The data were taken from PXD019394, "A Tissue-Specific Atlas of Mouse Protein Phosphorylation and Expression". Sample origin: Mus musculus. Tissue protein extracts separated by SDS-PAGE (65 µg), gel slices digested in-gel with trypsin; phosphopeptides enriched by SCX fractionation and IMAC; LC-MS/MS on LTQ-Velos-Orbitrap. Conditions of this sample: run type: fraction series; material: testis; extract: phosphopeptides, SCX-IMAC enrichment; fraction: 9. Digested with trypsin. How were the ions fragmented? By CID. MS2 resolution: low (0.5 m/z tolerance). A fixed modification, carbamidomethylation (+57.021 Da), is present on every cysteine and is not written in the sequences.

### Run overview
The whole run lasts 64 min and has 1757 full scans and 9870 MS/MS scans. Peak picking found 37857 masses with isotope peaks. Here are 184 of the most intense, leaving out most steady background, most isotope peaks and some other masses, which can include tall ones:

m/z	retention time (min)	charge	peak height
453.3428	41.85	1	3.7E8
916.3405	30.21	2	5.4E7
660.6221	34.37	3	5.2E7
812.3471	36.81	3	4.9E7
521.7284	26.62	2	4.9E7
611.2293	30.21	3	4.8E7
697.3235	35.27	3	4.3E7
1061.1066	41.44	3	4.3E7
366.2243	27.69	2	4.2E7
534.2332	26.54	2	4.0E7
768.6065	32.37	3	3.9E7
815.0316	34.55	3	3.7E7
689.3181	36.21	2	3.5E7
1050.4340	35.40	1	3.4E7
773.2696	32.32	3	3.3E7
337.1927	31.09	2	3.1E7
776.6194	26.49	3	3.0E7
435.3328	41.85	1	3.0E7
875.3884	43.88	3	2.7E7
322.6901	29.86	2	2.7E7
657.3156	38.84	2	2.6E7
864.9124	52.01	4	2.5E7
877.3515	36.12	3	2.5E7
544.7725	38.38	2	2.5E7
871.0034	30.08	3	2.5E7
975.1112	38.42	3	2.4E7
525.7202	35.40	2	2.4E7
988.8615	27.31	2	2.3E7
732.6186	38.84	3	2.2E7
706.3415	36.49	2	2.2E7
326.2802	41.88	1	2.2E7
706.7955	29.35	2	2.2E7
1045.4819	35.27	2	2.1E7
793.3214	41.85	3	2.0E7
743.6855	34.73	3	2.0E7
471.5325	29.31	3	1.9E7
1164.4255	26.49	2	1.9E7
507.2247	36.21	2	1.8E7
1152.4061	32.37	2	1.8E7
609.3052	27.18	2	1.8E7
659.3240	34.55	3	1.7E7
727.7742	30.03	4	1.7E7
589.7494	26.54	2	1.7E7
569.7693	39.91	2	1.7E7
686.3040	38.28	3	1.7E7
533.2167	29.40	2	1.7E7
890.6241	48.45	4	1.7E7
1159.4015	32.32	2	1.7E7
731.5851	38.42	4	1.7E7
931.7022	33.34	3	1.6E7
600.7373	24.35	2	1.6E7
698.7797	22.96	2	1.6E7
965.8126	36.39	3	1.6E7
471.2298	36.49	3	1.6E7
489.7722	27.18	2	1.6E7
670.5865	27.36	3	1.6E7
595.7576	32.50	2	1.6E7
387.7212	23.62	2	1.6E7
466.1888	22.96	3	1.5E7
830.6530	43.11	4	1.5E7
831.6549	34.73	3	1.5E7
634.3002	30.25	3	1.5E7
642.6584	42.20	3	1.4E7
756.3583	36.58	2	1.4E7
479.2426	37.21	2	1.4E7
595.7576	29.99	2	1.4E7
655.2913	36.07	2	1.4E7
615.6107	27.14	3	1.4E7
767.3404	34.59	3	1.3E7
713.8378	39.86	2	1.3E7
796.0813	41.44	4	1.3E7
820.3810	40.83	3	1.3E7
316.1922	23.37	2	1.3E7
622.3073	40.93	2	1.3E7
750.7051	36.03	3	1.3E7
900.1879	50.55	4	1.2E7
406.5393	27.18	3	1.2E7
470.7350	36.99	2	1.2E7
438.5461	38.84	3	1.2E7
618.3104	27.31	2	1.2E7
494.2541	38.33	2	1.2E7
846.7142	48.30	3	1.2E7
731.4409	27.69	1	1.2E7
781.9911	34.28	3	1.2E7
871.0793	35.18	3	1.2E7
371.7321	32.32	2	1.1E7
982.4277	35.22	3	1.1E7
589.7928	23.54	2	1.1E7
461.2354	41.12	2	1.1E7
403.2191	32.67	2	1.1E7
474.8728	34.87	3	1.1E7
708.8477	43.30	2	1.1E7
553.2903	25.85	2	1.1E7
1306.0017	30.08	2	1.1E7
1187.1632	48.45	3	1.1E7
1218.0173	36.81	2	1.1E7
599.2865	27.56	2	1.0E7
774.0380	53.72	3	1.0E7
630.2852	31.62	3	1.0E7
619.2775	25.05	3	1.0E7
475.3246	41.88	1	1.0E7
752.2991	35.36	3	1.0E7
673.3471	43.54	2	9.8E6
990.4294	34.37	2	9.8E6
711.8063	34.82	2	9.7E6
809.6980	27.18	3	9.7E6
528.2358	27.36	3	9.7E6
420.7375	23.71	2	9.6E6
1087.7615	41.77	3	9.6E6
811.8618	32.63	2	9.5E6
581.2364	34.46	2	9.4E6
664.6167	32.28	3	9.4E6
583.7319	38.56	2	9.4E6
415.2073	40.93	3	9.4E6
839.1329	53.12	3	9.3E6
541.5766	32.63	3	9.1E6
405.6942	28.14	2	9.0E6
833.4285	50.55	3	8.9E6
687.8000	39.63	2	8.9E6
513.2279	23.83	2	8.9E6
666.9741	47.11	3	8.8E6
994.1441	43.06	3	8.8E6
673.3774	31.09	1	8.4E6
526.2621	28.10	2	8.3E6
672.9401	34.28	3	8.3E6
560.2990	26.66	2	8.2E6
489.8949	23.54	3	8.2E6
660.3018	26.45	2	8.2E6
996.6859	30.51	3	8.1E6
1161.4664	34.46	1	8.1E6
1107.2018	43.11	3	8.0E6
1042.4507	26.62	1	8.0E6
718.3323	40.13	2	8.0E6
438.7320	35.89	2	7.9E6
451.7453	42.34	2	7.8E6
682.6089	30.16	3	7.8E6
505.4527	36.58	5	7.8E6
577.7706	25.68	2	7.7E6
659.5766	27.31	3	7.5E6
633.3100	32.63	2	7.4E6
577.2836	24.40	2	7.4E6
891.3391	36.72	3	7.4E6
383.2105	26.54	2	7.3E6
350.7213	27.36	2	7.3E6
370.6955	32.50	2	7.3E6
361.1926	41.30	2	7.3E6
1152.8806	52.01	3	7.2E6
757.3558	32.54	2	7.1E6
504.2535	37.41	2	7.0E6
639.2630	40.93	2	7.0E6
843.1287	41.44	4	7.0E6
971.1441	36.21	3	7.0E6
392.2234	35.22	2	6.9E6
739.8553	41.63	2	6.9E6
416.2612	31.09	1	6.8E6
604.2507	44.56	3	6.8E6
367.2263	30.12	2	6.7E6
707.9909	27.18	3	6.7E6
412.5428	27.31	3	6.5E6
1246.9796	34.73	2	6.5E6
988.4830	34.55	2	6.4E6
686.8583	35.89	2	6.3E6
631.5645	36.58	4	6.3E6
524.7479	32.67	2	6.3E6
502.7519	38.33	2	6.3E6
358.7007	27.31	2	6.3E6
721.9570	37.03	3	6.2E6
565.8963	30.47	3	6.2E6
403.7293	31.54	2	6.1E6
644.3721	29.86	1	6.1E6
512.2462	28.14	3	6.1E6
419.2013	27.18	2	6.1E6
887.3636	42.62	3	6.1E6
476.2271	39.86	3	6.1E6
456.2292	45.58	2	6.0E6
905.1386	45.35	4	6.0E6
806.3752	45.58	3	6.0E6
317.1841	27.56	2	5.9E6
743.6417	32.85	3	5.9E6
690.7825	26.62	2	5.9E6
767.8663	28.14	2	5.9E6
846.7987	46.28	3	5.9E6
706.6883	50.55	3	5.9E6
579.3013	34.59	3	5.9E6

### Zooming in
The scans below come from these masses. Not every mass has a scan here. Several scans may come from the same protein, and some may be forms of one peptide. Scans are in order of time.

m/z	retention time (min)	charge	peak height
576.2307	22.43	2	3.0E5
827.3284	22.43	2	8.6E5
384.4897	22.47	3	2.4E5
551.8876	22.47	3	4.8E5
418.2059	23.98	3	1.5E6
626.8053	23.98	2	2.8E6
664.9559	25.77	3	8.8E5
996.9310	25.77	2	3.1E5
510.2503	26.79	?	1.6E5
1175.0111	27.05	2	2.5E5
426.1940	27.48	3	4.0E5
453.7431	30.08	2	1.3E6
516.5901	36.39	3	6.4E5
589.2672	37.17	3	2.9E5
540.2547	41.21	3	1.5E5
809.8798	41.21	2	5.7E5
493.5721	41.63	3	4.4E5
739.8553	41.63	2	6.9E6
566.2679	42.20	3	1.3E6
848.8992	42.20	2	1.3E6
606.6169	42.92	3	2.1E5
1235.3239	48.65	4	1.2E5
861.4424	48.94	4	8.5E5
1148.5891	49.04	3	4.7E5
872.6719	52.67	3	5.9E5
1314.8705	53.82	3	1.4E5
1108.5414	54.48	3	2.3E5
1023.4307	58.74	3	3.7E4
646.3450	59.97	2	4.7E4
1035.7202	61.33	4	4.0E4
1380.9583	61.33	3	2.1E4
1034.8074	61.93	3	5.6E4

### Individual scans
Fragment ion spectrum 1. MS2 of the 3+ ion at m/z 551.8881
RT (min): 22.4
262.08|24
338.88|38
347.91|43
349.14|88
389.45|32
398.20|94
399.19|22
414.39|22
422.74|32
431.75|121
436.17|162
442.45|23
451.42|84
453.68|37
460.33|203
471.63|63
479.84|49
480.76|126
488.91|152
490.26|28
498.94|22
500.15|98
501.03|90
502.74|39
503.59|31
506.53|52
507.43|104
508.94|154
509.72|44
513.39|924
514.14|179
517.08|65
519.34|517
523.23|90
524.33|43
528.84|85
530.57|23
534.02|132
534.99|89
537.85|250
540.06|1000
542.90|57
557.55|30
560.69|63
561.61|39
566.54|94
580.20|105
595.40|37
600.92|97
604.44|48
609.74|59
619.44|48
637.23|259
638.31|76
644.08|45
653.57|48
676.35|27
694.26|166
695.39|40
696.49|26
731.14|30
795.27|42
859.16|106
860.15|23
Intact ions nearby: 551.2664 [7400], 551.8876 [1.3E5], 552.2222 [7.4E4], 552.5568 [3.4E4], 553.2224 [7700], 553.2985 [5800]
Matched peaks: 262.08 -> y(2) | 349.14 -> y(3) | 398.20 -> y(9)(2+) | 431.75 -> b(8)-H3PO4(2+) | 436.17 -> y(4) | 460.33 -> b(9)-H3PO4(2+) | 480.76 -> b(8)(2+) | 488.91 -> b(10)-H3PO4(2+) | 514.14 -> y(14)(3+) | 517.08 -> b(11)-H3PO4(2+) | 519.34 -> parent-H3PO4(3+) | 523.23 -> y(5) | 524.33 -> y(5) M+1 | 528.84 -> b(10)-H2O(2+) | 537.85 -> b(10)(2+) | 560.69 -> b(12)-H3PO4(2+) | 566.54 -> b(11)(2+) | 580.20 -> y(6) | 600.92 -> b(12)-H2O(2+) | 604.44 -> b(13)-H3PO4(2+) | 609.74 -> b(12)(2+) | 637.23 -> y(7) | 638.31 -> y(7) M+1 | 694.26 -> y(8) | 695.39 -> y(8) M+1 | 795.27 -> y(9) | 859.16 -> b(7) | 860.15 -> b(7) M+1
ID: GGS(ph)REYETGGGSSSSR
Certainty: high
Source protein: RNA-binding protein 15 (Rbm15, Q0VBL3)

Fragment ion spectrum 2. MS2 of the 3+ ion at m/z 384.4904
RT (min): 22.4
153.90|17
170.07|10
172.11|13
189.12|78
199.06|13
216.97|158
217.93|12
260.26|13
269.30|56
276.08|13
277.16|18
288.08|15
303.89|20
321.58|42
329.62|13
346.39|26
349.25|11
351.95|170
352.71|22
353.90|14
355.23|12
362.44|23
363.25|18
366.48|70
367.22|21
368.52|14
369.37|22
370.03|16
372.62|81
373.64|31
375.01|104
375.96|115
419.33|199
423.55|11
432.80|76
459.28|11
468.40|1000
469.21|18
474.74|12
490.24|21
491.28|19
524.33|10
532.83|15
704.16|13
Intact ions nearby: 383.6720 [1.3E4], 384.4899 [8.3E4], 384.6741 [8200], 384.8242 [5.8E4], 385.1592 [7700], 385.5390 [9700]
Matched peaks: 189.12 -> a(2) | 216.97 -> b(2) | 269.30 -> y(5)(2+) | 351.95 -> parent-H3PO4(3+) | 375.96 -> b(7)-H3PO4(2+) | 419.33 -> y(8)-H3PO4(2+) | 432.80 -> y(7)(2+) | 468.40 -> y(8)(2+)
ID: SEACS(ph)PHVGK
Certainty: very high
Source protein: ATR-interacting protein (Atrip, Q8BMG1)

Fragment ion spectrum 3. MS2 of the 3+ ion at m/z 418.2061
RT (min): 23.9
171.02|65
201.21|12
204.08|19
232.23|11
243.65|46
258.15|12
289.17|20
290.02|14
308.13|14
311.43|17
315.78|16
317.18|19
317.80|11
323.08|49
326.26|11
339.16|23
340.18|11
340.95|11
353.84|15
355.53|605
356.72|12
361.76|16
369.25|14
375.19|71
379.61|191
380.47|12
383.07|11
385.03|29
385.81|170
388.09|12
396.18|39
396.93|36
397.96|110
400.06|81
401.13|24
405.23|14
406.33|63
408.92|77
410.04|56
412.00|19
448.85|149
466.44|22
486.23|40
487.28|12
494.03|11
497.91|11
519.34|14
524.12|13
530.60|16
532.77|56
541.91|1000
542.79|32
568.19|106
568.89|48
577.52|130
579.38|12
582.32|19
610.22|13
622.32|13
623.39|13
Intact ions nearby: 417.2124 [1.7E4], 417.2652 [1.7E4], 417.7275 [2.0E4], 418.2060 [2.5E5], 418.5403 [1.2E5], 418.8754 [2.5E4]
Matched peaks: 171.02 -> b(2) | 243.65 -> y(4)(2+) | 339.16 -> b(4)-H2O | 385.81 -> parent-H3PO4(3+) | 400.06 -> y(7)-H3PO4(2+) | 448.85 -> y(7)(2+) | 486.23 -> y(4) | 487.28 -> y(4) M+1 | 541.91 -> y(9)(2+) | 568.19 -> y(10)-H2O(2+) | 577.52 -> y(10)(2+)
ID: VASVSRS(ph)PVDR
Certainty: high
Competing matches: VASVS(ph)RSPVDR (very low)
The fragments leave the site open.
Source protein: Centromere protein C (Cenpc, P49452)

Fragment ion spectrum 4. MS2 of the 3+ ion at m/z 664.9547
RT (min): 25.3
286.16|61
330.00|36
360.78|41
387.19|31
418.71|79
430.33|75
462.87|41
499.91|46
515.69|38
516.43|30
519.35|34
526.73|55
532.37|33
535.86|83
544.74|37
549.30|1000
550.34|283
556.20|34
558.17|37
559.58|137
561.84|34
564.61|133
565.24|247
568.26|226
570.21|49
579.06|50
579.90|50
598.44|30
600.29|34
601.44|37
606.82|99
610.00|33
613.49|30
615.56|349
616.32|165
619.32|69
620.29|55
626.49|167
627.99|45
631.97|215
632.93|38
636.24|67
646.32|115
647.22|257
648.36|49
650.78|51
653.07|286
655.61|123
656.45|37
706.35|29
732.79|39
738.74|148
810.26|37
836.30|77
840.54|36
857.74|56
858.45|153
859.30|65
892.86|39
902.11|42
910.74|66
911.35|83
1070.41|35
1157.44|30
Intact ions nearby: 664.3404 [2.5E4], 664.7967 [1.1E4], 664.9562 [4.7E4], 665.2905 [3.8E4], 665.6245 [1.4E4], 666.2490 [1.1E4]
Matched peaks: 519.35 -> y(11)-H3PO4(2+) | 535.86 -> b(10)(2+) | 568.26 -> y(11)(2+) | 836.30 -> y(8) | 858.45 -> b(8) | 859.30 -> b(8) M+1 | 911.35 -> y(17)(2+) | 1070.41 -> b(10) | 1157.44 -> b(11)
ID: TASRPEDTPDSPSGPSS(ph)PK
Certainty: moderate
Competing matches: TASRPEDTPDSPSGPS(ph)SPK (very low); TASRPEDTPDSPS(ph)GPSSPK (very low)
The fragments leave the site open.
Source protein: F-actin-uncapping protein LRRC16A (Carmil1, Q6EDY6)

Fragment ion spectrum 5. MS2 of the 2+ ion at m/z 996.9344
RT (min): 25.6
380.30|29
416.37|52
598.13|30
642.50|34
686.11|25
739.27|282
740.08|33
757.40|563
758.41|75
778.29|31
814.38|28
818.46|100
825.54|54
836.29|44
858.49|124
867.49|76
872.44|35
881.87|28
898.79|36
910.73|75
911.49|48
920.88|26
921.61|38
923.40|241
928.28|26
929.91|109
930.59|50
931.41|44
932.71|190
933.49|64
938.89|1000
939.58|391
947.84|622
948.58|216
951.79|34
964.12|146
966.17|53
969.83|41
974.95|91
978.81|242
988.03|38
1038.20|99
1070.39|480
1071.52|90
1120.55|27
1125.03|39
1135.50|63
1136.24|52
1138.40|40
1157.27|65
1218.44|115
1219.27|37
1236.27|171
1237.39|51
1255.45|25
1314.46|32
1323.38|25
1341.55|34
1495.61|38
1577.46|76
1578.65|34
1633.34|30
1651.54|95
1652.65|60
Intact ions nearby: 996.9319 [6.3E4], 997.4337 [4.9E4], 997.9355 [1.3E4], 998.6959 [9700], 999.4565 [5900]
Matched peaks: 739.27 -> y(7) or b(7)-H2O | 757.40 -> b(7) | 758.41 -> b(7) M+1 | 818.46 -> y(16)-H3PO4(2+) or y(8)-H2O | 836.29 -> y(8) | 858.49 -> b(8) or y(16)-H2O(2+) | 867.49 -> y(16)(2+) | 923.40 -> y(9) | 947.84 -> parent-H3PO4(2+) | 988.03 -> parent-H2O(2+) | 1038.20 -> y(10) | 1070.39 -> b(10) | 1071.52 -> b(10) M+1 | 1135.50 -> y(11) | 1138.40 -> y(12)-H3PO4 | 1157.27 -> b(11) | 1218.44 -> y(12)-H2O | 1219.27 -> y(12)-H2O M+1 | 1236.27 -> y(12) | 1323.38 -> b(13)-H2O | 1341.55 -> b(13) | 1495.61 -> b(15) | 1577.46 -> y(15) | 1578.65 -> y(15) M+1 | 1651.54 -> b(17)-H3PO4 | 1652.65 -> b(17)-H3PO4 M+1
ID: TASRPEDTPDSPSGPSS(ph)PK
Certainty: moderate
Competing matches: TASRPEDTPDSPSGPS(ph)SPK (very low)
The fragments leave the site open.
Source protein: F-actin-uncapping protein LRRC16A (Carmil1, Q6EDY6)

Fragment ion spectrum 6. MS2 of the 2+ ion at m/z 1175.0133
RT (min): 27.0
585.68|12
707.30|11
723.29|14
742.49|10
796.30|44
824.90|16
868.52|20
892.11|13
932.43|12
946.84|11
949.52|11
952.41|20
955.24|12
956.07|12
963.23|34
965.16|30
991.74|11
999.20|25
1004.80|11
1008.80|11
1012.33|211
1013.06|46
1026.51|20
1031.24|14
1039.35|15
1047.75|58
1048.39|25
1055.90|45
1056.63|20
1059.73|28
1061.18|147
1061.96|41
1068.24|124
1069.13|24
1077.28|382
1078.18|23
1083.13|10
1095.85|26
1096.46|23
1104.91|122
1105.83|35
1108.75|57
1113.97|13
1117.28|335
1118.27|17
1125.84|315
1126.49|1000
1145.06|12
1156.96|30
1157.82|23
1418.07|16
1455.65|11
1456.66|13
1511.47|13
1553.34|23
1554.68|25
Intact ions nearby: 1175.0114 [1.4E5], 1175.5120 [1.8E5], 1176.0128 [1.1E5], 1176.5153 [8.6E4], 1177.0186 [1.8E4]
Matched peaks: 796.30 -> b(8) | 868.52 -> y(15)-H2O(2+) | 1012.33 -> y(19)-H3PO4(2+) | 1061.18 -> y(19)(2+) | 1126.49 -> parent-H3PO4(2+) | 1455.65 -> y(13)-H3PO4
ID: (ac)-ADRGGPAEAPS(ph)PRGS(ph)PRPESR
Certainty: low
Competing matches: (ac)-ADRGGPAEAPS(ph)PRGSPRPES(ph)R (very low); (ac)-ADRGGPAEAPSPRGS(ph)PRPES(ph)R (very low)
The fragments leave the site open.
Source protein: Transmembrane protein 245 (Tmem245, B1AZA5)

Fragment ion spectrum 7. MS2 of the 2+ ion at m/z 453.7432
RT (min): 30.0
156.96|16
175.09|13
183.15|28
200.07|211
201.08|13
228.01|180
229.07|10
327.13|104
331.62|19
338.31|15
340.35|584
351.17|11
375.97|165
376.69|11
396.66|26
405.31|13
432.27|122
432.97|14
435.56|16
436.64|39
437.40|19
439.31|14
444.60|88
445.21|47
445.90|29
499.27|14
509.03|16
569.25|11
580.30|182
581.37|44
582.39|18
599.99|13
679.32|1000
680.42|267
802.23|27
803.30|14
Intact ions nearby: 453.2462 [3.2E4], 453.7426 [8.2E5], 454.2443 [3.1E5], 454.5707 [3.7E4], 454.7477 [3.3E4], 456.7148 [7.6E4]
Matched peaks: 175.09 -> y(1) | 200.07 -> a(2) | 228.01 -> b(2) | 327.13 -> b(3) | 340.35 -> y(5)(2+) | 396.66 -> y(6)(2+) | 444.60 -> parent-H2O(2+) | 569.25 -> b(5) | 580.30 -> y(4) | 581.37 -> y(4) M+1 | 679.32 -> y(5) | 680.42 -> y(5) M+1
ID: NIVQNYR
Certainty: high
Source protein: Sideroflexin-3 (Sfxn3, Q91V61)

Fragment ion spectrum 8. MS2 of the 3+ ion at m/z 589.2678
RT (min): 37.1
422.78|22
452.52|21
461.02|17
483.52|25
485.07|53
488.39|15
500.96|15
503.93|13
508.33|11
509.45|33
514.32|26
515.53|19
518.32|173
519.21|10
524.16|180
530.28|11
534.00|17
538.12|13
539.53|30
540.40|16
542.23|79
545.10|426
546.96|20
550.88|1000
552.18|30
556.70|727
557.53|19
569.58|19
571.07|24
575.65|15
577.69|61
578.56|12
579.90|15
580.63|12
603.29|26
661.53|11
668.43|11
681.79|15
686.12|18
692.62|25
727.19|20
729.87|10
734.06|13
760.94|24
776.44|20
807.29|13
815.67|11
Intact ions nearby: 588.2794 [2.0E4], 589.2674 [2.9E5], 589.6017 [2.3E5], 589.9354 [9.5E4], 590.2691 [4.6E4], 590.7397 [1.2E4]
Matched peaks: 422.78 -> y(7)(2+) | 518.32 -> b(8)(2+) | 556.70 -> parent-H3PO4(3+) | 603.29 -> y(5) | 692.62 -> y(11)(2+)
ID: NTS(ph)RESS(ph)LKDLSIR
Certainty: very low
Competing matches: NTS(ph)RES(ph)SLKDLSIR (very low); NT(ph)SRESS(ph)LKDLSIR (very low); NTSRES(ph)S(ph)LKDLSIR (very low)
The fragments leave the site open.
Source protein: Serine/threonine-protein kinase 33 (Stk33, Q924X7), if the peptide is right

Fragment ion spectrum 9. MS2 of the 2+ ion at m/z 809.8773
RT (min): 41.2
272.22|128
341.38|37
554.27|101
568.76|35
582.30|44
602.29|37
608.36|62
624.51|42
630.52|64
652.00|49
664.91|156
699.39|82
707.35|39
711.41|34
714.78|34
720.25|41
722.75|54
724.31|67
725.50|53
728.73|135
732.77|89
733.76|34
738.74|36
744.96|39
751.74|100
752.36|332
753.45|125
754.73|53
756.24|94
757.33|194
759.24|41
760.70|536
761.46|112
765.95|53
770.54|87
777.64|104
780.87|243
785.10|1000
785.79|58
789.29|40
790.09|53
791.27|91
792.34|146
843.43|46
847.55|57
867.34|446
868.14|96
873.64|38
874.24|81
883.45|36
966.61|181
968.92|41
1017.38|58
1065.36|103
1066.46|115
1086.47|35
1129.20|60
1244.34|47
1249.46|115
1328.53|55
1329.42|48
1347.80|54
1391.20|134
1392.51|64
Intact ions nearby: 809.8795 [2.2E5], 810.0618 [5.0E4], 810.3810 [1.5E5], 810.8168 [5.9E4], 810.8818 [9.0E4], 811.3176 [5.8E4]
Matched peaks: 272.22 -> y(2) | 554.27 -> y(4) | 711.41 -> y(12)-H3PO4(2+) | 724.31 -> a(6) | 752.36 -> b(6) | 753.45 -> b(6) M+1 | 760.70 -> parent-H3PO4(2+) | 770.54 -> y(6) | 867.34 -> y(7) | 868.14 -> y(7) M+1 | 966.61 -> y(8) | 1065.36 -> b(9) | 1249.46 -> b(11)-H3PO4
ID: VKFDYVPTDTT(ph)PR
Certainty: high
Competing matches: VKFDYVPTDT(ph)TPR (very low)
The fragments leave the site open.
Source protein: ATPase MORC2A (Morc2a, Q69ZX6)

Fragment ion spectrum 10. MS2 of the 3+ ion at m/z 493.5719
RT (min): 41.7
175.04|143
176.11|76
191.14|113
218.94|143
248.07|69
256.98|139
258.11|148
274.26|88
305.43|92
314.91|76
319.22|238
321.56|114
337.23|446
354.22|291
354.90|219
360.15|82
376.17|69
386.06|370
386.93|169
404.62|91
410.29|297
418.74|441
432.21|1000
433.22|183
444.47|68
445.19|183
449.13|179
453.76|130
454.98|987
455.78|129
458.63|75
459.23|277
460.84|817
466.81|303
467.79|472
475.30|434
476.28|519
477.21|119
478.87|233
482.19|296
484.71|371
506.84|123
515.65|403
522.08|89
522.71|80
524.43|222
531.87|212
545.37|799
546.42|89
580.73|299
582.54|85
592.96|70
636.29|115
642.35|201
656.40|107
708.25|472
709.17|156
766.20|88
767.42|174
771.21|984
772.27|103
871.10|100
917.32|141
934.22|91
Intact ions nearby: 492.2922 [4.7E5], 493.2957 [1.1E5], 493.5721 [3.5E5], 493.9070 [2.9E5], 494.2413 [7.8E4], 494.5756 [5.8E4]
Matched peaks: 248.07 -> y(2) | 319.22 -> y(3) | 321.56 -> b(5)(2+) | 337.23 -> b(6)-H3PO4(2+) | 354.90 -> y(6)(2+) | 386.06 -> b(6)(2+) | 418.74 -> b(7)-H3PO4(2+) | 432.21 -> y(4) | 433.22 -> y(4) M+1 | 458.63 -> b(7)-H2O(2+) | 460.84 -> parent-H3PO4(3+) | 467.79 -> b(7)(2+) | 475.30 -> b(8)-H3PO4(2+) | 476.28 -> y(8)(2+) | 524.43 -> b(8)(2+) | 531.87 -> b(9)-H3PO4(2+) | 545.37 -> y(5) | 546.42 -> y(5) M+1 | 580.73 -> b(9)(2+) | 642.35 -> b(5) | 708.25 -> y(6) | 709.17 -> y(6) M+1 | 771.21 -> b(6) | 772.27 -> b(6) M+1 | 934.22 -> b(7)
ID: RFS(ph)GNEYILATK
Certainty: very high
Source protein: High affinity cAMP-specific and IBMX-insensitive 3',5'-cyclic phosphodiesterase 8A (Pde8a, O88502)

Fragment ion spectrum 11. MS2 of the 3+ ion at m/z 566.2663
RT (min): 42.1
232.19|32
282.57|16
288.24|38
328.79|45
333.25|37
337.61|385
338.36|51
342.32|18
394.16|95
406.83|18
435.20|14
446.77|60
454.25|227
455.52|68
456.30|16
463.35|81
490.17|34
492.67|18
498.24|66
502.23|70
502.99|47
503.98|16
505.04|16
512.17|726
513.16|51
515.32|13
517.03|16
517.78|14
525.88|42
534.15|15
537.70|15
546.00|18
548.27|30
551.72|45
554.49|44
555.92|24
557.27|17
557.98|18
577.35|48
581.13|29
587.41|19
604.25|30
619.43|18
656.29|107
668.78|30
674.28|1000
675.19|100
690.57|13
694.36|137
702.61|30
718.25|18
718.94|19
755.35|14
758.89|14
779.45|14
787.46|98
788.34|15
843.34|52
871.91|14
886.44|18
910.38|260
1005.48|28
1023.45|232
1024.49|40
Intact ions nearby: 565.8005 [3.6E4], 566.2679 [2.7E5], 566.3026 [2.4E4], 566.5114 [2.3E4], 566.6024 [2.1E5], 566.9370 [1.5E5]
Matched peaks: 232.19 -> y(2) | 337.61 -> y(6)(2+) | 394.16 -> y(7)(2+) or b(3)-NH3 | 446.77 -> b(8)-H2O(2+) | 463.35 -> b(9)-H3PO4(2+) | 490.17 -> y(4) | 502.23 -> y(9)(2+) | 512.17 -> b(9)(2+) | 577.35 -> y(5) | 581.13 -> b(5) | 604.25 -> b(11)(2+) | 656.29 -> y(6)-H2O | 668.78 -> b(12)(2+) | 674.28 -> y(6) | 675.19 -> y(6) M+1 | 694.36 -> b(6) | 787.46 -> y(7) | 788.34 -> y(7) M+1 | 910.38 -> b(8) | 1005.48 -> b(9)-H2O | 1023.45 -> b(9) | 1024.49 -> b(9) M+1
ID: RSS(ph)GLISELPSEEGR
Certainty: low
Competing matches: RS(ph)SGLISELPSEEGR (low)
The fragments leave the site open.
Source protein: F-actin-uncapping protein LRRC16A (Carmil1, Q6EDY6)

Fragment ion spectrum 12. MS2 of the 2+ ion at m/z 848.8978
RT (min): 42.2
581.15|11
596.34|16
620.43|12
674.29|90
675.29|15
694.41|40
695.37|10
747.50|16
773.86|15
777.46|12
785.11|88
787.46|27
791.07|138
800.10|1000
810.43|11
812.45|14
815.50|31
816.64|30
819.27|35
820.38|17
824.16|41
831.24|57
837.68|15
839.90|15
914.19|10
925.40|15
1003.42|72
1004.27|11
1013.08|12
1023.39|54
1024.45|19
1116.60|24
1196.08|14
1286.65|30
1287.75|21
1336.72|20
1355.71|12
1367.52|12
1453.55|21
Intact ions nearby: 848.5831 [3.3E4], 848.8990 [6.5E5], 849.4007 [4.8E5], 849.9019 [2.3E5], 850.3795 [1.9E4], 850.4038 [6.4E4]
Matched peaks: 596.34 -> b(6)-H3PO4 | 674.29 -> y(6) | 675.29 -> y(6) M+1 | 694.41 -> b(6) | 695.37 -> b(6) M+1 | 787.46 -> y(7) | 800.10 -> parent-H3PO4(2+) | 812.45 -> b(8)-H3PO4 | 1003.42 -> y(9) | 1004.27 -> y(9) M+1 | 1023.39 -> b(9) | 1024.45 -> b(9) M+1 | 1116.60 -> y(10) | 1286.65 -> y(12) | 1287.75 -> y(12) M+1 | 1336.72 -> b(12) | 1355.71 -> y(13)-H3PO4 | 1453.55 -> y(13)
ID: RSS(ph)GLISELPSEEGR
Certainty: moderate
Competing matches: RS(ph)SGLISELPSEEGR (very low)
The fragments leave the site open.
Source protein: F-actin-uncapping protein LRRC16A (Carmil1, Q6EDY6)

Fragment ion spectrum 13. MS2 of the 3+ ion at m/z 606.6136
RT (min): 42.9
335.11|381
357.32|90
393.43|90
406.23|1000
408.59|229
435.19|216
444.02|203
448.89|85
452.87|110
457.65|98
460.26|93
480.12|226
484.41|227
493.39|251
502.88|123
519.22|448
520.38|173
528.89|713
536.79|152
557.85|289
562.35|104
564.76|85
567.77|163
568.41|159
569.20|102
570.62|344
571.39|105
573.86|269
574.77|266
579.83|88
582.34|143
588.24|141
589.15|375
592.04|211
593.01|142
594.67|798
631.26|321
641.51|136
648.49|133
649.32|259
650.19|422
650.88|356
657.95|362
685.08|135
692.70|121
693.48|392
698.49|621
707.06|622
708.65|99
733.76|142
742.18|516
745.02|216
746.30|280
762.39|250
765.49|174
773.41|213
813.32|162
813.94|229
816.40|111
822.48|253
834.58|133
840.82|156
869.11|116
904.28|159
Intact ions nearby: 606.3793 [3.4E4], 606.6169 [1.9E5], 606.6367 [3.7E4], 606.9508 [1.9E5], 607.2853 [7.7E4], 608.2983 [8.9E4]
Matched peaks: 335.11 -> y(2) | 357.32 -> b(3) | 406.23 -> y(3) | 452.87 -> y(8)(2+) | 457.65 -> b(7)(2+) | 493.39 -> b(8)(2+) | 519.22 -> y(4) | 520.38 -> y(4) M+1 | 528.89 -> b(9)(2+) | 536.79 -> b(10)-H3PO4(2+) | 650.19 -> b(11)(2+) | 657.95 -> b(12)-H3PO4(2+) | 693.48 -> b(13)-H3PO4(2+) | 707.06 -> b(12)(2+) | 742.18 -> b(13)(2+) | 762.39 -> y(6) | 773.41 -> b(14)-H3PO4(2+) | 813.32 -> b(6) | 816.40 -> b(7)-H3PO4 or y(7)-NH3 | 822.48 -> b(14)(2+) or y(14)-H2O(2+) | 904.28 -> y(8)
ID: RLST(ph)QFTAANELACR
Certainty: very low
Competing matches: RLSTQFT(ph)AANELACR (very low); RLS(ph)TQFTAANELACR (very low)
The fragments leave the site open.
Source protein: Perilipin-1 (Plin1, Q8CGN5)

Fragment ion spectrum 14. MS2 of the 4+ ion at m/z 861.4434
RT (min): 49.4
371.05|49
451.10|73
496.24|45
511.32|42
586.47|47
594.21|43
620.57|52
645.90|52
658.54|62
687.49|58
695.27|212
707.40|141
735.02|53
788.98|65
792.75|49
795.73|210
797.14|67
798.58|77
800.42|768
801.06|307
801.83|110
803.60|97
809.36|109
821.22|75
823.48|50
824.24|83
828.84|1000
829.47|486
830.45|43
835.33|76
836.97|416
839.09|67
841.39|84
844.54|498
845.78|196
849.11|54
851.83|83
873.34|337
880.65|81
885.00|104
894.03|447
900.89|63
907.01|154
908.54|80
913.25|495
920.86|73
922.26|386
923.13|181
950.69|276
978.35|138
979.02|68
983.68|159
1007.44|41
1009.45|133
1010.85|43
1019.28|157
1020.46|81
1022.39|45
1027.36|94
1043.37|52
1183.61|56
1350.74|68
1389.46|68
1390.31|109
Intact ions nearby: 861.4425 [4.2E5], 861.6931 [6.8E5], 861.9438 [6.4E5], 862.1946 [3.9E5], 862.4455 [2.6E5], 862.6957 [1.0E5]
Matched peaks: 594.21 -> b(7) | 695.27 -> b(15)-H3PO4(2+) or y(14)(2+) | 707.40 -> b(8) | 800.42 -> y(16)(2+) | 809.36 -> b(17)-H3PO4(2+) | 828.84 -> y(17)(2+) | 835.33 -> y(8) | 836.97 -> parent-H3PO4(4+) | 844.54 -> b(18)-H3PO4(2+) | 873.34 -> b(19)-H3PO4(2+) | 885.00 -> b(18)-H2O(2+) | 894.03 -> b(18)(2+) | 913.25 -> b(19)-H2O(2+) or y(27)(3+) | 920.86 -> y(19)(2+) | 922.26 -> y(9) or b(19)(2+) | 950.69 -> y(28)(3+) or y(29)-H3PO4(3+) | 978.35 -> y(20)(2+) or b(21)-H3PO4(2+) | 983.68 -> y(29)(3+) | 1019.28 -> y(10) | 1020.46 -> y(10) M+1 | 1027.36 -> b(21)(2+) or b(22)-H3PO4(2+)
ID: VGGPLAVLGPS(ph)RSSEDLAGPLPSSVPSSTTSSKPK
Certainty: very low
Competing matches: VGGPLAVLGPSRS(ph)SEDLAGPLPSSVPSSTTSSKPK (very low); VGGPLAVLGPSRSS(ph)EDLAGPLPSSVPSSTTSSKPK (very low)
The fragments leave the site open.
Source protein: SH2B adapter protein 1 (Sh2b1, Q91ZM2)

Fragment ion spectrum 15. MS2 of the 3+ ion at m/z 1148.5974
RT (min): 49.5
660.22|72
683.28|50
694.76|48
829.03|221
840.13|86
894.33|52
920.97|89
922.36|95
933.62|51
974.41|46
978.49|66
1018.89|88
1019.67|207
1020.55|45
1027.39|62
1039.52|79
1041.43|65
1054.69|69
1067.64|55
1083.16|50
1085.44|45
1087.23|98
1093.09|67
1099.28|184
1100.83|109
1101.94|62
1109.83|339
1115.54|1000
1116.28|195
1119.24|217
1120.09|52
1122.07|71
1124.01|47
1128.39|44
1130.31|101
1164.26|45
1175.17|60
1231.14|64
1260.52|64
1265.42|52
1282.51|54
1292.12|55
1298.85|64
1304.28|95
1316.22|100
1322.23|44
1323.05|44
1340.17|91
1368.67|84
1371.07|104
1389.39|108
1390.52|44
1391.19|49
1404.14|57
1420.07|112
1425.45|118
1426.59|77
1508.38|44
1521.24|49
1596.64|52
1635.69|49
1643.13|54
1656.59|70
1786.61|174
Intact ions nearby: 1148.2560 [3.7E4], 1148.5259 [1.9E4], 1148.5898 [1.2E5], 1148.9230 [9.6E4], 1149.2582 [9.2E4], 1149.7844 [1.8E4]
Matched peaks: 829.03 -> y(17)(2+) | 920.97 -> y(19)(2+) | 922.36 -> y(9) or b(19)(2+) | 1018.89 -> b(21)-NH3(2+) or b(21)-H2O(2+) | 1019.67 -> y(10) | 1020.55 -> y(10) M+1 | 1115.54 -> parent-H3PO4(3+) | 1119.24 -> b(23)(2+) | 1130.31 -> y(23)(2+) | 1260.52 -> b(14)-H3PO4 | 1304.28 -> b(27)(2+) | 1340.17 -> y(26)(2+) | 1368.67 -> y(27)(2+) | 1389.39 -> y(14) or b(29)-H2O(2+) | 1425.45 -> y(28)(2+) or y(29)-H3PO4(2+) | 1656.59 -> y(17) | 1786.61 -> b(18)
ID: VGGPLAVLGPS(ph)RSSEDLAGPLPSSVPSSTTSSKPK as its M+1 isotope
Certainty: very low
Competing matches: VGGPLAVLGPSRS(ph)SEDLAGPLPSSVPSSTTSSKPK as its M+1 isotope (very low); VGGPLAVLGPSRSS(ph)EDLAGPLPSSVPSSTTSSKPK as its M+1 isotope (very low)
The fragments leave the site open.
Source protein: SH2B adapter protein 1 (Sh2b1, Q91ZM2)

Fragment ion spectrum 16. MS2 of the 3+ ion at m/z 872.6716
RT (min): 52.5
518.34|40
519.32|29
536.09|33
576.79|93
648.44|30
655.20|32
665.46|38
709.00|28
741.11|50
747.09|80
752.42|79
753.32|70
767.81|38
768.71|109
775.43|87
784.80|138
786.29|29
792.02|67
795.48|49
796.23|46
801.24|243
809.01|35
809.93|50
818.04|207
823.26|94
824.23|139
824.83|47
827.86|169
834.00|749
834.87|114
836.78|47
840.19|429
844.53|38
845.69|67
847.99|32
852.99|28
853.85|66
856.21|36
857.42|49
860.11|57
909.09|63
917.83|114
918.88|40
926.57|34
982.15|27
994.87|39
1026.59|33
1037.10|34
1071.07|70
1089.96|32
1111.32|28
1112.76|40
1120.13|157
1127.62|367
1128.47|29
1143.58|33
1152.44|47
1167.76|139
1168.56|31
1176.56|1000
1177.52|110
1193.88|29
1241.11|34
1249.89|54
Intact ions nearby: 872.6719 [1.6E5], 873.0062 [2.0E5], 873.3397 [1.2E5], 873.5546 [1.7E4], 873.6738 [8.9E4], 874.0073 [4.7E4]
Matched peaks: 576.79 -> b(10)(2+) | 768.71 -> b(14)-H3PO4(2+) | 784.80 -> b(20)(3+) or y(14)-H3PO4(2+) | 801.24 -> b(21)-H3PO4(3+) | 818.04 -> b(14)(2+) | 834.00 -> y(14)(2+) | 840.19 -> parent-H3PO4(3+) | 917.83 -> b(16)(2+) | 1071.07 -> b(19)-H3PO4(2+) | 1089.96 -> y(18)(2+) | 1120.13 -> b(19)(2+) | 1127.62 -> b(20)-H3PO4(2+) | 1152.44 -> b(10) | 1176.56 -> b(20)(2+)
ID: DGHQGS(ph)KCSDS(ph)GEEAEKEFIFV
Certainty: low
Competing matches: DGHQGSKCS(ph)DS(ph)GEEAEKEFIFV (very low); DGHQGS(ph)KCS(ph)DSGEEAEKEFIFV (very low)
The fragments leave the site open.
Source protein: F-actin-uncapping protein LRRC16A (Carmil1, Q6EDY6)

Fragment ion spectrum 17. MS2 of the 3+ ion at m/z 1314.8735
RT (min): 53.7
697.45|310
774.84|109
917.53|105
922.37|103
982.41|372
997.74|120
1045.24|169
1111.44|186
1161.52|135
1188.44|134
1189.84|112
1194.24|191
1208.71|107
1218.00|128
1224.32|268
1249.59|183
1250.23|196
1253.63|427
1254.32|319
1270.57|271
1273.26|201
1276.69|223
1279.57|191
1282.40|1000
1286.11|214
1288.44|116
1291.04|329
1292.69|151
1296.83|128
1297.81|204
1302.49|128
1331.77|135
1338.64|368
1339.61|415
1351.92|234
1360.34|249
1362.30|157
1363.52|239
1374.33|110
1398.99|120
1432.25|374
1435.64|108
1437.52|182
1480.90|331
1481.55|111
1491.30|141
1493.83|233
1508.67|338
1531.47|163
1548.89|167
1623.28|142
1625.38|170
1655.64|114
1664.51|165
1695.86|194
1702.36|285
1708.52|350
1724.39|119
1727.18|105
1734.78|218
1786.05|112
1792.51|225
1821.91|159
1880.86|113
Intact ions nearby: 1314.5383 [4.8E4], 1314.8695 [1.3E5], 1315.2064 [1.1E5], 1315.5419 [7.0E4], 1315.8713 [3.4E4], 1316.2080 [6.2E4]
Matched peaks: 697.45 -> y(6) | 917.53 -> b(8) | 982.41 -> y(9) | 1045.24 -> b(9) | 1188.44 -> b(19)(2+) | 1302.49 -> b(21)(2+) | 1338.64 -> y(12) | 1360.34 -> b(22)(2+) | 1437.52 -> y(13) | 1480.90 -> b(24)(2+) | 1531.47 -> b(25)(2+) | 1623.28 -> b(27)(2+) | 1695.86 -> y(15) | 1702.36 -> b(29)(2+) | 1708.52 -> y(29)-H3PO4(2+) | 1734.78 -> b(30)-H3PO4(2+)
ID: KGELMENDQDAMEYS(ph)S(ph)EEEEVDLQTALTGYQTK as its M+1 isotope
Certainty: moderate
Competing matches: KGELMENDQDAMEY(ph)SS(ph)EEEEVDLQTALTGYQTK as its M+1 isotope (very low); KGELMENDQDAMEY(ph)S(ph)SEEEEVDLQTALTGYQTK as its M+1 isotope (very low)
The fragments leave the site open.
Source protein: Probable ATP-dependent RNA helicase DDX46 (Ddx46, Q569Z5)

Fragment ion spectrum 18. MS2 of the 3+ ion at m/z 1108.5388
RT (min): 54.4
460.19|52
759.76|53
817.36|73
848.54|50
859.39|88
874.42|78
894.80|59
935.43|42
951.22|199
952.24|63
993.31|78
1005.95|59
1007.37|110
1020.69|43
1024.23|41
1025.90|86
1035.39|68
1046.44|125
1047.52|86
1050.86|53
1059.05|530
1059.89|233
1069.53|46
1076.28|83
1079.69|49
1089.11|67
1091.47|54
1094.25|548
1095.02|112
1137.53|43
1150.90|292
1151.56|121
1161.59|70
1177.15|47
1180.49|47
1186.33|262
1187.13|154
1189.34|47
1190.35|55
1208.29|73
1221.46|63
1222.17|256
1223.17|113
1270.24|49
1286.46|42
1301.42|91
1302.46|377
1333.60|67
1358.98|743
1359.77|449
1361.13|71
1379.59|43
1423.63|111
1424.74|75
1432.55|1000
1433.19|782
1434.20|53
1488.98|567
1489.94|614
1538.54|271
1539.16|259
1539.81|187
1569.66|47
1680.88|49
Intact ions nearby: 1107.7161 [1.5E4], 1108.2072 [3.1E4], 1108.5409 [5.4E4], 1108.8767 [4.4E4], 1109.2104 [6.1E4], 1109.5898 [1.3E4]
Matched peaks: 460.19 -> b(4) | 817.36 -> y(8) | 859.39 -> y(16)(2+) | 935.43 -> b(8)-NH3 | 951.22 -> y(18)(2+) | 993.31 -> y(28)(3+) | 1025.90 -> b(19)(2+) | 1046.44 -> y(10) | 1047.52 -> y(10) M+1 | 1059.05 -> y(20)(2+) | 1079.69 -> y(30)(3+) | 1094.25 -> y(21)(2+) | 1150.90 -> y(22)(2+) | 1161.59 -> y(11) | 1186.33 -> y(23)(2+) | 1222.17 -> y(24)(2+) | 1302.46 -> y(25)(2+) | 1358.98 -> y(26)(2+) | 1423.63 -> y(27)-H2O(2+) | 1432.55 -> y(27)(2+) | 1488.98 -> y(28)(2+) | 1538.54 -> y(29)(2+)
ID: SCVLFNCAALASQIAAEQN(deam)LDNDEGLKTAAK
Certainty: low
Competing matches: SCVLFNCAALASQIAAEQ(deam)NLDNDEGLKTAAK (very low); SCVLFNCAALASQ(deam)IAAEQNLDNDEGLKTAAK (very low); SCVLFNCAALASQIAAEQNLDN(deam)DEGLKTAAK (very low)
The fragments leave the site open.
Source protein: Programmed cell death 6-interacting protein (Pdcd6ip, Q9WU78)

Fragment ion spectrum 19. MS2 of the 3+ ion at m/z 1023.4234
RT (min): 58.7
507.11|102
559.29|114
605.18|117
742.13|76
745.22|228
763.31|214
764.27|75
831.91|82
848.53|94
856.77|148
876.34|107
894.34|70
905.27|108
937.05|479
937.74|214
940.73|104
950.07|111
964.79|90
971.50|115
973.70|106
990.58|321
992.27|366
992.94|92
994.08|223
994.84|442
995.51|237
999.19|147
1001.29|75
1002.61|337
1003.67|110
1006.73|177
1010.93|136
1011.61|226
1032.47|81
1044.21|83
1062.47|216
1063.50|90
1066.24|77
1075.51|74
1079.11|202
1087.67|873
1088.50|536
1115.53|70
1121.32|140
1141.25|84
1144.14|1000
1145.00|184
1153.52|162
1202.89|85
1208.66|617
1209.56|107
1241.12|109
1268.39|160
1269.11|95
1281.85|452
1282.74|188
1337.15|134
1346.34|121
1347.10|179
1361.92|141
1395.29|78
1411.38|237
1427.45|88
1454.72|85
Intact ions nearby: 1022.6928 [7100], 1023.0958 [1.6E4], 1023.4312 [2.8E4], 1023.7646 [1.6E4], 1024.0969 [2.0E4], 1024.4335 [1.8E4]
Matched peaks: 559.29 -> y(5) | 742.13 -> y(12)(2+) | 745.22 -> y(6) | 856.77 -> y(15)(2+) | 894.34 -> b(8) | 905.27 -> y(7) | 937.05 -> y(16)(2+) | 973.70 -> b(17)(2+) | 992.27 -> y(8) | 994.84 -> y(17)(2+) | 1087.67 -> y(18)(2+) | 1121.32 -> y(9) | 1144.14 -> y(19)(2+) | 1208.66 -> y(20)(2+) | 1268.39 -> y(10) | 1281.85 -> y(21)(2+) | 1346.34 -> y(22)(2+)
ID: GTGCEFELWDCGGDSKFESCWPALMK as its M+1 isotope
Certainty: very high
Source protein: Intraflagellar transport protein 22 homolog (Ift22, Q9DAI2)

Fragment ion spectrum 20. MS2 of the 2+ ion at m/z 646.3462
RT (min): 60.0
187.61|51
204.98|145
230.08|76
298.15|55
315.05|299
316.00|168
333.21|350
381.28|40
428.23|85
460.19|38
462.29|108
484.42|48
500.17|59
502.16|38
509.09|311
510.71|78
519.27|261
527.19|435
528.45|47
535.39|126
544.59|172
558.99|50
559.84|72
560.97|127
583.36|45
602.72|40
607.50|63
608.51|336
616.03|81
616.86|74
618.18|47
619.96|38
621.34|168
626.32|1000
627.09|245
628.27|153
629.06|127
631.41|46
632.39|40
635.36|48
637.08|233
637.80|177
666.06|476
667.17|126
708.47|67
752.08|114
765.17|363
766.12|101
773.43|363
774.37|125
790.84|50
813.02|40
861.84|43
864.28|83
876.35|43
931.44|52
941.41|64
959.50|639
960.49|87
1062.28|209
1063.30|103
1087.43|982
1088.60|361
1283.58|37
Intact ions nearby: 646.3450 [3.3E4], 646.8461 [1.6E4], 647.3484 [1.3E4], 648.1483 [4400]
Matched peaks: 204.98 -> y(1) | 230.08 -> b(2) | 315.05 -> y(2)-H2O | 333.21 -> y(2) | 428.23 -> b(4) | 502.16 -> y(3)-NH3 | 509.09 -> b(5)-H2O | 519.27 -> y(3) | 527.19 -> b(5) | 626.32 -> b(6) | 637.08 -> parent-H2O(2+) | 666.06 -> y(4) | 667.17 -> y(4) M+1 | 765.17 -> y(5) | 766.12 -> y(5) M+1 | 773.43 -> b(7) | 774.37 -> b(7) M+1 | 864.28 -> y(6) | 931.44 -> a(8) | 941.41 -> b(8)-H2O | 959.50 -> b(8) | 960.49 -> b(8) M+1 | 1062.28 -> y(8) | 1063.30 -> y(8) M+1 | 1087.43 -> b(9) | 1088.60 -> b(9) M+1
ID: KTPTVVFWQW
Certainty: very high
Source protein: Sideroflexin-3 (Sfxn3, Q91V61)

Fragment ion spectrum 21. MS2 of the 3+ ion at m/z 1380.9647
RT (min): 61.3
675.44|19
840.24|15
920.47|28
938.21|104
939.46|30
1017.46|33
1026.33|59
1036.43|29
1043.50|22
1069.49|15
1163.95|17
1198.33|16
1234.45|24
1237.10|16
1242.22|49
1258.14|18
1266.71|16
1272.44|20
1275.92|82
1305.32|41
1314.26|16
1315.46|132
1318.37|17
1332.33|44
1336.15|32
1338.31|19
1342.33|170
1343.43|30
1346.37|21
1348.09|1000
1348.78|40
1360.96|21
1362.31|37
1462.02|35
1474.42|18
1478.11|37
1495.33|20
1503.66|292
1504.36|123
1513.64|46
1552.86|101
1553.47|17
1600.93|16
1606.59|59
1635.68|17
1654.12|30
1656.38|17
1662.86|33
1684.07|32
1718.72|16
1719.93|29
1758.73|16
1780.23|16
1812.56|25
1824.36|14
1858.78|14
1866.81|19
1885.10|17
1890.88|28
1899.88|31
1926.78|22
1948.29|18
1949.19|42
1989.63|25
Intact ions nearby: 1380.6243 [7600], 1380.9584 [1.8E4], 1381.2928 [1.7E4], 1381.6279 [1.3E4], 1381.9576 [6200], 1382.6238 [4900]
Matched peaks: -
ID: not identified

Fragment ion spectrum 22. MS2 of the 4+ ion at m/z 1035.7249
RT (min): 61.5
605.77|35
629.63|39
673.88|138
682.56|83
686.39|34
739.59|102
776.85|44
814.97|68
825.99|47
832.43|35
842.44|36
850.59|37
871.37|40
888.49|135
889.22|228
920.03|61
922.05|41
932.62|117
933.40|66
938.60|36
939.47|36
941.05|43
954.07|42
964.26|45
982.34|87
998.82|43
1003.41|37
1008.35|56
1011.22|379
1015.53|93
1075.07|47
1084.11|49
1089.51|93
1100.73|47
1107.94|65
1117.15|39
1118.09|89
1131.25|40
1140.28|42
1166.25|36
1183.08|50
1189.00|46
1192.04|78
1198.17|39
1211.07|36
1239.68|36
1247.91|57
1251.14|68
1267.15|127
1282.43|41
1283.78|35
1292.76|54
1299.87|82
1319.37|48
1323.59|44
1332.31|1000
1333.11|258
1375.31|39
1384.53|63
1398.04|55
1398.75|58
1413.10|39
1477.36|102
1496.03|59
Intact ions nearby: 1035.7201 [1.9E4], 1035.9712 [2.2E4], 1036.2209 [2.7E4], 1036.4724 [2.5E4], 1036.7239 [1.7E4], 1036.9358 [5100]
Matched peaks: 673.88 -> b(12)(2+) | 739.59 -> b(13)(2+) | 842.44 -> y(7) | 888.49 -> y(24)(3+) | 889.22 -> y(15)(2+) | 938.60 -> y(9)-H3PO4 | 939.47 -> y(8) | 982.34 -> y(17)(2+) | 1011.22 -> parent-H3PO4(4+) | 1089.51 -> b(20)(2+) | 1118.09 -> y(20)(2+) | 1267.15 -> b(35)-H3PO4(3+) or y(35)-H3PO4(3+) | 1299.87 -> y(35)(3+) or b(35)(3+) | 1332.31 -> y(24)(2+)
ID: KDQAQFLADEEAMPALFSALSVSSTERT(ph)PPSSS(ph)EQPK
Certainty: very low
Competing matches: KDQAQFLADEEAMPALFSALSVSSTERT(ph)PPSS(ph)SEQPK (very low); KDQAQFLADEEAMPALFSALSVSSTERT(ph)PPS(ph)SSEQPK (very low); KDQAQFLADEEAMPALFSALSVS(ph)STERTPPSSS(ph)EQPK (very low)
The fragments leave the site open.
Source protein: Scm polycomb group protein like 2 (Scml2, B1AVB2), if the peptide is right

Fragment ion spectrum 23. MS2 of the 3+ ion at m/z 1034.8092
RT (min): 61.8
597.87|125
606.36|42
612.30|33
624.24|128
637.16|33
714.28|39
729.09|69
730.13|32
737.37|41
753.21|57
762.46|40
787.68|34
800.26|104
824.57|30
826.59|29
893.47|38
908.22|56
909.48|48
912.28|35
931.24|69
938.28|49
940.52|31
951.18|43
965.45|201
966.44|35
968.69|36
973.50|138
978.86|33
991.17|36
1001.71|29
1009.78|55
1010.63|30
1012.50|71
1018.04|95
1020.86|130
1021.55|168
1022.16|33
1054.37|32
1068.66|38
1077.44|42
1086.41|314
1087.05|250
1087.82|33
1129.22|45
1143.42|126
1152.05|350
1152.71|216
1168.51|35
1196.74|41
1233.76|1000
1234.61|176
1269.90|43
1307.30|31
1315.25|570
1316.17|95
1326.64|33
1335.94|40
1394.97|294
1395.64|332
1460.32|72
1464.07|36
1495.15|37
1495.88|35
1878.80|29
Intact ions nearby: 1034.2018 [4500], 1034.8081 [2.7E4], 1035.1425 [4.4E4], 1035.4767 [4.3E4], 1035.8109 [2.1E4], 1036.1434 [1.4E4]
Matched peaks: 612.30 -> y(11)(2+) | 624.24 -> y(5) | 637.16 -> b(5) | 737.37 -> y(6) | 800.26 -> b(6) | 826.59 -> y(15)(2+) | 908.22 -> y(16)(2+) | 931.24 -> b(7) | 938.28 -> y(8) | 940.52 -> b(15)(2+) | 965.45 -> y(17)(2+) | 973.50 -> y(24)(3+) | 1020.86 -> y(18)-H2O(2+) | 1086.41 -> y(19)(2+) | 1143.42 -> y(20)-H2O(2+) or y(20)-NH3(2+) | 1152.05 -> y(20)(2+) | 1233.76 -> y(21)(2+) | 1315.25 -> y(22)(2+) | 1394.97 -> y(23)(2+) | 1495.15 -> y(25)(2+)
ID: LAECYYMLEDYEGLETLANSLPENHK
Certainty: very high
Source protein: WD repeat-containing protein 35 (Wdr35, Q8BND3)

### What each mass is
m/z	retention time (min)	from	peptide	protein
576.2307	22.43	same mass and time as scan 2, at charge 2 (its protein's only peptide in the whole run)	SEACS(ph)PHVGK	Atrip (rests on one peptide)
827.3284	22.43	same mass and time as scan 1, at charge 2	GGS(ph)REYETGGGSSSSR	Rbm15
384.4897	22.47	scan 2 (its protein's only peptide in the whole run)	SEACS(ph)PHVGK	Atrip (rests on one peptide)
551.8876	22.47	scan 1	GGS(ph)REYETGGGSSSSR	Rbm15
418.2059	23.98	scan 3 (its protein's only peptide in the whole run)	VASVSRS(ph)PVDR (site uncertain)	Cenpc (rests on one peptide)
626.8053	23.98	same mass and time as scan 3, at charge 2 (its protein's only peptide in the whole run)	VASVSRS(ph)PVDR (site uncertain)	Cenpc (rests on one peptide)
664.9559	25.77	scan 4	TASRPEDTPDSPSGPSS(ph)PK (site uncertain)	Carmil1
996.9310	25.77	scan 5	TASRPEDTPDSPSGPSS(ph)PK (site uncertain)	Carmil1
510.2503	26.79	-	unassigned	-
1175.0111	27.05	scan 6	(ac)-ADRGGPAEAPS(ph)PRGS(ph)PRPESR (site uncertain)	Tmem245
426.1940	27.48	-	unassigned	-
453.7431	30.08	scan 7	NIVQNYR	Sfxn3
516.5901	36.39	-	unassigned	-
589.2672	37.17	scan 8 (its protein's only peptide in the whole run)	NTS(ph)RESS(ph)LKDLSIR (only a guess)	Stk33, if the peptide is right (rests on one peptide)
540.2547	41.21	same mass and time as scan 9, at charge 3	VKFDYVPTDTT(ph)PR (site uncertain)	Morc2a
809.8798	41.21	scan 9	VKFDYVPTDTT(ph)PR (site uncertain)	Morc2a
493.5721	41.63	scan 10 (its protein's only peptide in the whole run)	RFS(ph)GNEYILATK	Pde8a (rests on one peptide)
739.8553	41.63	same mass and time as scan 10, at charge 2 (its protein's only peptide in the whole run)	RFS(ph)GNEYILATK	Pde8a (rests on one peptide)
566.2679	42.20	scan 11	RSS(ph)GLISELPSEEGR (site uncertain)	Carmil1
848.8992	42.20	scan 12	RSS(ph)GLISELPSEEGR (site uncertain)	Carmil1
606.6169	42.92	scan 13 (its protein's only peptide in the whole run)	RLST(ph)QFTAANELACR (site uncertain)	Plin1 (rests on one peptide)
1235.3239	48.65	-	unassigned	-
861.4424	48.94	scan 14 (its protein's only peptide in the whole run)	VGGPLAVLGPS(ph)RSSEDLAGPLPSSVPSSTTSSKPK (site uncertain)	Sh2b1 (rests on one peptide)
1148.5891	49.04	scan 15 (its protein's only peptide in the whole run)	VGGPLAVLGPS(ph)RSSEDLAGPLPSSVPSSTTSSKPK as its M+1 isotope (site uncertain)	Sh2b1 (rests on one peptide)
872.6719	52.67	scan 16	DGHQGS(ph)KCSDS(ph)GEEAEKEFIFV (site uncertain)	Carmil1
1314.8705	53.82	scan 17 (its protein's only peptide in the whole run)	KGELMENDQDAMEYS(ph)S(ph)EEEEVDLQTALTGYQTK as its M+1 isotope (site uncertain)	Ddx46 (rests on one peptide)
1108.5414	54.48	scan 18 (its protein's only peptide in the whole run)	SCVLFNCAALASQIAAEQN(deam)LDNDEGLKTAAK (site uncertain)	Pdcd6ip (rests on one peptide)
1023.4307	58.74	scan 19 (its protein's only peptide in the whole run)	GTGCEFELWDCGGDSKFESCWPALMK as its M+1 isotope	Ift22 (rests on one peptide)
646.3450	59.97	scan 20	KTPTVVFWQW	Sfxn3
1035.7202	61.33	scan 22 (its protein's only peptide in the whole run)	KDQAQFLADEEAMPALFSALSVSSTERT(ph)PPSSS(ph)EQPK (only a guess)	Scml2, if the peptide is right (rests on one peptide)
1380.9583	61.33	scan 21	unassigned	-
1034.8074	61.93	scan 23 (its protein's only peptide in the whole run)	LAECYYMLEDYEGLETLANSLPENHK	Wdr35 (rests on one peptide)

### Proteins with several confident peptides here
- Scans 4, 5, 11, 12 and 16: 3 peptides of F-actin-uncapping protein LRRC16A (Carmil1, Q6EDY6). These scans cover residues 970-984, 1279-1297 and 1353-1374 of its 1374 residues.
- Scans 7 and 20: 2 peptides of Sideroflexin-3 (Sfxn3, Q91V61). These scans cover residues 48-54 and 112-121 of its 321 residues.